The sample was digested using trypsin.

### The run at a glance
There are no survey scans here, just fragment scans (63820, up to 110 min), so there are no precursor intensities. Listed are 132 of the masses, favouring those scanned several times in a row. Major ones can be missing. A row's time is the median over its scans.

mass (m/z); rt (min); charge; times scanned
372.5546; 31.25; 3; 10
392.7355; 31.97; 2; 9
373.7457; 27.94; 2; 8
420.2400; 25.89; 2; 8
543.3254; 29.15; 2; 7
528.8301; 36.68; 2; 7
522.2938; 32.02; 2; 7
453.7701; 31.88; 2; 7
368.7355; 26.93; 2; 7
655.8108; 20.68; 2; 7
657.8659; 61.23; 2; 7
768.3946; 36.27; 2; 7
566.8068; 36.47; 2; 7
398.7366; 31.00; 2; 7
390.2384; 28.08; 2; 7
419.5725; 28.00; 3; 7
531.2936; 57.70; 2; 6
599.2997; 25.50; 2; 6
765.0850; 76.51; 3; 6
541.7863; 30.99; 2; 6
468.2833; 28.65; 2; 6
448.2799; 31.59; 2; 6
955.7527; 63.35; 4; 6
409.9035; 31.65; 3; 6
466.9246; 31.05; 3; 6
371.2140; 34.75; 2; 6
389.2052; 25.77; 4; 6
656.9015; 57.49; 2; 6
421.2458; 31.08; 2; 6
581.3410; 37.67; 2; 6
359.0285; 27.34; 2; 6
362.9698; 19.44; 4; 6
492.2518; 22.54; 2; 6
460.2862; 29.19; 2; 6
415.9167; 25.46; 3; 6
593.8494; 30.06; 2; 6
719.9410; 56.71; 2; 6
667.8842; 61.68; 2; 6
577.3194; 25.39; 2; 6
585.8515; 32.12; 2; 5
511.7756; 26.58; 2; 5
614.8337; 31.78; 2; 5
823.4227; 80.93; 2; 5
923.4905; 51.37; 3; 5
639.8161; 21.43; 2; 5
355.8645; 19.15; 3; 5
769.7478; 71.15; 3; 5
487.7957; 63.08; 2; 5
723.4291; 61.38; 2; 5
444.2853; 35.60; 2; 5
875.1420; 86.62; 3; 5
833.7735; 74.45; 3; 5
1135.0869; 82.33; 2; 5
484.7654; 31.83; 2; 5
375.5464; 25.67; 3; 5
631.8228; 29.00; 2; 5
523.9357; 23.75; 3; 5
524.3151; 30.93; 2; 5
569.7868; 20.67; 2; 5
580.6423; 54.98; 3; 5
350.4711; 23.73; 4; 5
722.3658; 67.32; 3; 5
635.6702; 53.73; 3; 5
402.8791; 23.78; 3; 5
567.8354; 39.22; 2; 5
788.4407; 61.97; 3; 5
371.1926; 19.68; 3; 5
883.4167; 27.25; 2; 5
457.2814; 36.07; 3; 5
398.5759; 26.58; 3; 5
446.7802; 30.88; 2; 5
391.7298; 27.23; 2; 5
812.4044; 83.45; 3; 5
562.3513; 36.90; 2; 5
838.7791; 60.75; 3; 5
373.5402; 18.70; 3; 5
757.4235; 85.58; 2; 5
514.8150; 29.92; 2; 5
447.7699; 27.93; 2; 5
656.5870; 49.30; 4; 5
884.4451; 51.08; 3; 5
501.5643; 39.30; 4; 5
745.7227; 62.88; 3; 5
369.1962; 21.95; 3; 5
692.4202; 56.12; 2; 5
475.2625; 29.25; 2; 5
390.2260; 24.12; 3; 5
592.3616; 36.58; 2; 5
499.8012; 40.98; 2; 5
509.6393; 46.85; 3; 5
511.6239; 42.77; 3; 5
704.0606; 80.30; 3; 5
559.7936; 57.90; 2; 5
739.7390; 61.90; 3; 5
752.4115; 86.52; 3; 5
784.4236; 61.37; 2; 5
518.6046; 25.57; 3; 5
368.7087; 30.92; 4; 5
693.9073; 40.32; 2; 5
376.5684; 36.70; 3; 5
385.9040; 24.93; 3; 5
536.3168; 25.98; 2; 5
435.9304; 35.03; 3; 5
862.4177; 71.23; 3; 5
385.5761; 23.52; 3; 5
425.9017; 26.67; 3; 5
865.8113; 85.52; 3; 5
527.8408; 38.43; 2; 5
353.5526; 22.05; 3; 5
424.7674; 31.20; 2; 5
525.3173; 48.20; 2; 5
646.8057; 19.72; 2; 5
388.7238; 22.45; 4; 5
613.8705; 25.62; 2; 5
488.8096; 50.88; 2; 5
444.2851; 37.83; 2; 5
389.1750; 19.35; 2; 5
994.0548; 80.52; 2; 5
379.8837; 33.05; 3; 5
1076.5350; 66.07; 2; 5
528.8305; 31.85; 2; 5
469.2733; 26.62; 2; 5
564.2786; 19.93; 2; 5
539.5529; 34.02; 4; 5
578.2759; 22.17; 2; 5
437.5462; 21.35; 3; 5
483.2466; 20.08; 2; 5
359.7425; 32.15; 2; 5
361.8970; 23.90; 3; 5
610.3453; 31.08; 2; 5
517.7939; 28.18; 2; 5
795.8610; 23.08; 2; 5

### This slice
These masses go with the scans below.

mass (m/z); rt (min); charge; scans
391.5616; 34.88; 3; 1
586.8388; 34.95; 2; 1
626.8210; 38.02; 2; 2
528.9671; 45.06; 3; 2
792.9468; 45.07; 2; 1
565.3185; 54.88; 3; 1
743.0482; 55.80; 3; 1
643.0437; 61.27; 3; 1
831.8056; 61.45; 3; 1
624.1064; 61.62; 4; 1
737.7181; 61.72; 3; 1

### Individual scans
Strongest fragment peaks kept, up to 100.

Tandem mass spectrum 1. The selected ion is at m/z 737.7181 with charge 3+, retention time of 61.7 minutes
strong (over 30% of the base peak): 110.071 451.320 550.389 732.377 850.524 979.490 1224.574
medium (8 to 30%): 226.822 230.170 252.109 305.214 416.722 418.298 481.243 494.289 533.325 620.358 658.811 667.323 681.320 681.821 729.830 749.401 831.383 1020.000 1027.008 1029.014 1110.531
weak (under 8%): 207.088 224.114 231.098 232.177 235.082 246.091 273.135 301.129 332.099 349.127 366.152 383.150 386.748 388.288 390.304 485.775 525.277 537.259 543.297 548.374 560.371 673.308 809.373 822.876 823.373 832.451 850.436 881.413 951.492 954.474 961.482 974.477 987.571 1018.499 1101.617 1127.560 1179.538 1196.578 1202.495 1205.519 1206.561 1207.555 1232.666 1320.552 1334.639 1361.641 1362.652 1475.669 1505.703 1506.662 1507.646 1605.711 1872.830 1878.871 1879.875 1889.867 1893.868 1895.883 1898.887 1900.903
Potential peptides: {"(tmtpro)-LDSETEMNHNWVK(tmtpro)": 0.99}
Annotated peaks:
- H immonium, 110.07
- internal NH-CO, 224.11
- internal ET, 231.10
- internal MN, 246.09
- internal NH, 252.11
- internal NW-CO, 273.14
- internal NW, 301.13
- cleaved tag, 305.21
- internal NHN, 366.15
- internal MNH, 383.15
- a1, 390.30
- b1, 418.30
- y1, 451.32
- y5-NH3++, 485.78
- y5++, 494.29
- b2, 533.33
- internal HNWV, 537.26
- y2, 550.39
- b3, 620.36
- b9++, 681.32
- b9++ iso1, 681.82
- b10-NH3++, 729.83
- b4, 749.40
- b11-NH3++, 822.88
- b11-NH3++ iso1, 823.37
- b11++, 831.38
- a6, 951.49
- b6-H2O, 961.48
- b6, 979.49
- y5, 987.57
- y6, 1101.62
- b7, 1110.53
- a8, 1196.58
- b8-H2O, 1206.56
- b8-NH3, 1207.56
- b8, 1224.57
- b9, 1361.64
- b10, 1475.67

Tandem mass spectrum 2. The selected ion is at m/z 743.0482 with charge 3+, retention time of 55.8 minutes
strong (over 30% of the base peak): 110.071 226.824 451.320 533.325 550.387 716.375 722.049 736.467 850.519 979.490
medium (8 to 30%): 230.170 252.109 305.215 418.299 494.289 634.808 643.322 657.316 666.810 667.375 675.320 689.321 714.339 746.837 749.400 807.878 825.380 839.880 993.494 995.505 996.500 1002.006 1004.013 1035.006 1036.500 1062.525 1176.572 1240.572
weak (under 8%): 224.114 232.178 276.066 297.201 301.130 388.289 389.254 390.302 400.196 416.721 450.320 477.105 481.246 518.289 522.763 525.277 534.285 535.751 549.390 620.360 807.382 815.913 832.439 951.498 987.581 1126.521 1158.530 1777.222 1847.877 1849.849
Against scan 1, the neutral mass is about 15.99 Da heavier. Shared peaks include that scan's b2, b3, b4, b6, y1, y2, y5 and y5++. Shifted by that mass, divided by the ion's charge: scan 1's b7 to 1126.52, b8 to 1240.57, b9++ to 689.32.
Potential peptides: {"(tmtpro)-LDSETEM(ox)NHNWVK(tmtpro)": 0.99}
Annotated peaks:
- H immonium, 110.07
- internal NH-CO, 224.11
- internal NH, 252.11
- internal NW, 301.13
- cleaved tag, 305.22
- a1, 390.30
- internal NWV, 400.20
- b1, 418.30
- y1, 451.32
- y5++, 494.29
- b2, 533.33
- y2, 550.39
- b3, 620.36
- b9++, 689.32
- y3, 736.47
- b4, 749.40
- b5-H2O, 832.44
- y4, 850.52
- a6, 951.50
- b6, 979.49
- y5, 987.58
- b7-CH4SO, 1062.53
- b7, 1126.52
- b8-CH4SO, 1176.57
- b8, 1240.57

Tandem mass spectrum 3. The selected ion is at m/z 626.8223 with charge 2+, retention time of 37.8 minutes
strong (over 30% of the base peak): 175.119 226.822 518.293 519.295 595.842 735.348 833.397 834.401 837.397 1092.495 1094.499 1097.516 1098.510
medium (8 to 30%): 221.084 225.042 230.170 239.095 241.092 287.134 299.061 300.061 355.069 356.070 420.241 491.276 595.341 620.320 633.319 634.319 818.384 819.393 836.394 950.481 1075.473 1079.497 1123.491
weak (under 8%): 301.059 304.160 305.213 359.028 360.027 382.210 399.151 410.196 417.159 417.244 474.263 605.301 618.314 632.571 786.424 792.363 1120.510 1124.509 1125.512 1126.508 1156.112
Potential peptides: {"(tmtpro)-DAEDTLER": 0.99}
Annotated peaks:
- y1, 175.12
- y2-NH3, 287.13
- y2, 304.16
- cleaved tag, 305.21
- internal AEDT, 417.16
- y3, 417.24
- b1, 420.24
- b2, 491.28
- y4, 518.29
- b3, 620.32
- y5, 633.32
- b4, 735.35
- b5-H2O, 818.38
- b5-H2O iso1, 819.39
- y7, 833.40
- b5, 836.39

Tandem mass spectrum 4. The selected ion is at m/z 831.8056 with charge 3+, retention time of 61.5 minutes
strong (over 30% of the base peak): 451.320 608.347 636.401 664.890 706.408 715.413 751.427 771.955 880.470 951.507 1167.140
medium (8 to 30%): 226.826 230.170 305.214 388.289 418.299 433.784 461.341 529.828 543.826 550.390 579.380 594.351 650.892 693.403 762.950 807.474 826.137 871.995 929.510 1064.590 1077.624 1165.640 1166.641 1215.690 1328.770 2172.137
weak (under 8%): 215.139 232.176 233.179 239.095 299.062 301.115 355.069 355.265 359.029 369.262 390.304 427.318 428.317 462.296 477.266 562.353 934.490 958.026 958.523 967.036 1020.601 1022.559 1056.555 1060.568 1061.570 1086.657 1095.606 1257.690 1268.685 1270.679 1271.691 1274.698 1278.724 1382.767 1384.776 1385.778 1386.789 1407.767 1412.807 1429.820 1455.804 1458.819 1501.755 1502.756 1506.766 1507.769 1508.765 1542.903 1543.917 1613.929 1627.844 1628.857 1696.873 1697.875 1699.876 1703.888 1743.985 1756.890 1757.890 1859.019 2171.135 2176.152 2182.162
Potential peptides: {"(tmtpro)-K(tmtpro)EGYEITLAEDGQK(tmtpro)": 0.99}
Annotated peaks:
- internal IT, 215.14
- internal DGQ, 301.12
- cleaved tag, 305.21
- b1++, 369.26
- b2++, 433.78
- y1, 451.32
- b3++, 462.30
- b4++, 543.83
- y2-NH3, 562.35
- y2, 579.38
- b5++, 608.35
- y3, 636.40
- b6++, 664.89
- b7-H2O++, 706.41
- b7++, 715.41
- y4, 751.43
- b8-H2O++, 762.95
- b8++, 771.96
- b9++, 807.47
- prec-NH3+++, 826.14
- b10++, 872.00
- y5, 880.47
- b11++, 929.51
- y6-NH3, 934.49
- y6, 951.51
- b12++, 958.03
- b12++ iso1, 958.52
- y7, 1064.59
- y8, 1165.64
- y8 iso1, 1166.64
- b5, 1215.69
- y9, 1278.72
- b6, 1328.77
- y10, 1407.77
- b7, 1429.82
- b8, 1542.90
- b8 iso1, 1543.92
- b9, 1613.93
- y12, 1627.84
- y12 iso1, 1628.86
- y13, 1756.89
- y13 iso1, 1757.89

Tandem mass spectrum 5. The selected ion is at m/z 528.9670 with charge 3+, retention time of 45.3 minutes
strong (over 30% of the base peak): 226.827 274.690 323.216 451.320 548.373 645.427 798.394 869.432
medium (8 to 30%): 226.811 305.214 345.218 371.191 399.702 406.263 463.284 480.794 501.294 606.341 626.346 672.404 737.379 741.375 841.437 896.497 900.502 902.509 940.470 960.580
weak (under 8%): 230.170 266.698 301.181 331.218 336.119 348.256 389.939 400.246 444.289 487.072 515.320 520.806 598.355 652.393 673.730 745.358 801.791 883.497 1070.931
Potential peptides: {"(tmtpro)-TGYDGAAPPK(tmtpro)": 0.99}
Annotated peaks:
- y2++, 274.69
- cleaved tag, 305.21
- y3++, 323.22
- internal GYD, 336.12
- b1, 406.26
- y1, 451.32
- b2, 463.28
- y2, 548.37
- a3, 598.36
- b3, 626.35
- y3, 645.43
- b4, 741.38
- b5, 798.39
- a6, 841.44
- b6, 869.43
- b7, 940.47

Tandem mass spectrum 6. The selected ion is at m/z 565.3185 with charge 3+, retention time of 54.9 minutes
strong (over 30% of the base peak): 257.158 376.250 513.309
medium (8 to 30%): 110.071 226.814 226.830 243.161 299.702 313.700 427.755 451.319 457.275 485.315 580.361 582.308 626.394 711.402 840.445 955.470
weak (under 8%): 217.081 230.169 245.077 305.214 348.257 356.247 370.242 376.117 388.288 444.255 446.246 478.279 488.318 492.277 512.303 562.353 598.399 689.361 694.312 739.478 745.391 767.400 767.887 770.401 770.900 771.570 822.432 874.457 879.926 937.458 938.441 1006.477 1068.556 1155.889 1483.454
Potential peptides: {"(tmtpro)-AHILN(deam)EMEK(tmtpro)": 0.99}
Annotated peaks:
- H immonium, 110.07
- internal N(deam)E-CO, 217.08
- internal N(deam)E, 245.08
- b2++, 257.16
- cleaved tag, 305.21
- b3++, 313.70
- a1, 348.26
- b4++, 370.24
- internal N(deam)EM, 376.12
- b1, 376.25
- b5++, 427.76
- y1, 451.32
- a2, 485.32
- b6++, 492.28
- b2, 513.31
- y2-H2O, 562.35
- y2, 580.36
- a3, 598.40
- b3, 626.39
- y3, 711.40
- b4, 739.48
- y4-H2O, 822.43
- y4, 840.45
- y5-H2O, 937.46
- y5-NH3, 938.44
- y5, 955.47
- y6, 1068.56

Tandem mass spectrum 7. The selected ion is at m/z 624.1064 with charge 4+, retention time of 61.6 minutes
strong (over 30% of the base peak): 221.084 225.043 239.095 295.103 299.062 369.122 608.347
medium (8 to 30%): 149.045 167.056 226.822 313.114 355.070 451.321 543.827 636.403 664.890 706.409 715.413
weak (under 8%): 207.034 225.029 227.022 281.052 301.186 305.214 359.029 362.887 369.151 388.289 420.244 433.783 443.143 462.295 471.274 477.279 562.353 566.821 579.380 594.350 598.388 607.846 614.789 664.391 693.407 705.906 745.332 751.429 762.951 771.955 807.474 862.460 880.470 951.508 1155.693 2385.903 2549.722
The same neutral mass as scan 4, in a different charge state and at about the same time. Recurring here: scan 4's b8++, b9++, y1, y2, y3, y4, y5 and y6.
Potential peptides: {"(tmtpro)-K(tmtpro)EGYEITLAEDGQK(tmtpro)": 0.99}
Annotated peaks:
- cleaved tag, 305.21
- b2++, 433.78
- y1, 451.32
- b3++, 462.30
- b4++, 543.83
- y2-NH3, 562.35
- y2, 579.38
- b5++, 608.35
- y3, 636.40
- b6++, 664.89
- b7-H2O++, 706.41
- b7++, 715.41
- y4, 751.43
- b8-H2O++, 762.95
- b8++, 771.96
- b9++, 807.47
- y5-H2O, 862.46
- y5, 880.47
- y6, 951.51

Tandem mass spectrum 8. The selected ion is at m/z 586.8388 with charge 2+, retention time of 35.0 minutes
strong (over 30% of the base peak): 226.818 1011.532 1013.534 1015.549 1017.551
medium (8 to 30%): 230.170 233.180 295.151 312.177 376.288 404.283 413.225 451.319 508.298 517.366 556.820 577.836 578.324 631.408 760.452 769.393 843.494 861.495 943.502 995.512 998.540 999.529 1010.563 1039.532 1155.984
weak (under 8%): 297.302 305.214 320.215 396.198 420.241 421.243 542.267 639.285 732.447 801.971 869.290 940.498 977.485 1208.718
Potential peptides: {"(tmtpro)-VLNETHR": 0.99}
Annotated peaks:
- y2-NH3, 295.15
- cleaved tag, 305.21
- y2, 312.18
- a1, 376.29
- y3-NH3, 396.20
- b1, 404.28
- y3, 413.23
- b2, 517.37
- y4, 542.27
- prec-H2O++, 577.84
- prec-NH3++, 578.32
- b3, 631.41
- y5-NH3, 639.29
- b4, 760.45
- y6, 769.39
- b5-H2O, 843.49
- b5, 861.50

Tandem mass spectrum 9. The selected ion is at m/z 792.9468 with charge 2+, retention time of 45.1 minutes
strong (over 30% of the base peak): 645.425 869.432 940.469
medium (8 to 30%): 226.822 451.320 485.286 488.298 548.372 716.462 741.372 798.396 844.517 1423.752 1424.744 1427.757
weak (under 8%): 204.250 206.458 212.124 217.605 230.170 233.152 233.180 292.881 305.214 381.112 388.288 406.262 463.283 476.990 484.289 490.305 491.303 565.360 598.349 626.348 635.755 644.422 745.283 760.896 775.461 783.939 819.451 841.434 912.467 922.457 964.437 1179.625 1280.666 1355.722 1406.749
The same neutral mass as scan 5, at another charge and at about the same time. The peaks in common include that scan's b3, b4, b5, b6, b7, y1, y2 and y3.
Potential peptides: {"(tmtpro)-TGYDGAAPPK(tmtpro)": 0.99}
Annotated peaks:
- cleaved tag, 305.21
- b1, 406.26
- y1, 451.32
- b2, 463.28
- y2, 548.37
- a3, 598.35
- b3, 626.35
- y3, 645.43
- y4, 716.46
- b4, 741.37
- prec-H2O++, 783.94
- b5, 798.40
- a6, 841.43
- y6, 844.52
- b6, 869.43
- b7-H2O, 922.46
- b7, 940.47
- y9, 1179.63

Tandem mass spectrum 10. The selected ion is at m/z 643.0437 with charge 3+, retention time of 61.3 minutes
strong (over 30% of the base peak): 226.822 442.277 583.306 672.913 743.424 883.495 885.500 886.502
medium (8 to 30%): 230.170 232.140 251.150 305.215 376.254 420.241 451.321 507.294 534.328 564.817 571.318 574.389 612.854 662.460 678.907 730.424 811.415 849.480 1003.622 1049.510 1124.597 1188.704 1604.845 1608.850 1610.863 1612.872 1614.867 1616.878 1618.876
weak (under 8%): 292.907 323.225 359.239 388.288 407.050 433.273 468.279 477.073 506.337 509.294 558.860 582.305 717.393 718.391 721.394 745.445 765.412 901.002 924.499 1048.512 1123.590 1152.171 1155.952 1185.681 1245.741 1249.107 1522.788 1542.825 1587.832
Potential peptides: {"(tmtpro)-YDVEIK(tmtpro)EPIGR": 0.99}
Annotated peaks:
- y2, 232.14
- cleaved tag, 305.22
- y4, 442.28
- b1, 468.28
- y7++, 558.86
- y5, 571.32
- b2, 583.31
- y9++, 672.91
- b6++, 678.91
- y10++, 730.42
- b7++, 743.42
- b4, 811.42
- b5, 924.50
- y6, 1003.62
- y8, 1245.74

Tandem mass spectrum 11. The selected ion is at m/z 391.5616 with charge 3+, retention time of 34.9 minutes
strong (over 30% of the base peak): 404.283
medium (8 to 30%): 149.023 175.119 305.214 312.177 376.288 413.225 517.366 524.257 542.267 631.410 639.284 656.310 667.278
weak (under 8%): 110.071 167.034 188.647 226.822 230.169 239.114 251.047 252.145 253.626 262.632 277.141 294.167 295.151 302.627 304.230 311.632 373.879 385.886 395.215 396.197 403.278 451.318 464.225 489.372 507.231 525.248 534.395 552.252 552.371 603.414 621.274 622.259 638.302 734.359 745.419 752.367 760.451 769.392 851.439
The same neutral mass as scan 8, in a different charge state and at about the same time. The peaks in common include scan 8's b1, b2, b3, b4, y2, y3, y4 and y6.
Potential peptides: {"(tmtpro)-VLNETHR": 0.99}
Annotated peaks:
- H immonium, 110.07
- y1, 175.12
- internal TH, 239.11
- y4-H2O++, 262.63
- y2-H2O, 294.17
- y2-NH3, 295.15
- cleaved tag, 305.21
- y2, 312.18
- a1, 376.29
- prec-NH3+++, 385.89
- y3-H2O, 395.22
- y3-NH3, 396.20
- b1, 404.28
- y3, 413.23
- a2, 489.37
- b2, 517.37
- y4-H2O, 524.26
- y4, 542.27
- a3, 603.41
- b3, 631.41
- y5-H2O, 638.30
- y5-NH3, 639.28
- y5, 656.31
- y6-NH3, 752.37
- b4, 760.45
- y6, 769.39

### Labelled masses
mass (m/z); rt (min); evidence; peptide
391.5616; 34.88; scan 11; (tmtpro)-VLNETHR
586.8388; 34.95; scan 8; (tmtpro)-VLNETHR
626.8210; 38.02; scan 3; (tmtpro)-DAEDTLER
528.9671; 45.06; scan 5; (tmtpro)-TGYDGAAPPK(tmtpro)
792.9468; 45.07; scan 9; (tmtpro)-TGYDGAAPPK(tmtpro)
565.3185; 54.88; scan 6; (tmtpro)-AHILN(deam)EMEK(tmtpro)
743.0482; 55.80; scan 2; (tmtpro)-LDSETEM(ox)NHNWVK(tmtpro)
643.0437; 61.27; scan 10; (tmtpro)-YDVEIK(tmtpro)EPIGR
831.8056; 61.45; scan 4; (tmtpro)-K(tmtpro)EGYEITLAEDGQK(tmtpro)
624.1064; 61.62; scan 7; (tmtpro)-K(tmtpro)EGYEITLAEDGQK(tmtpro)
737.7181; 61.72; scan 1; (tmtpro)-LDSETEMNHNWVK(tmtpro)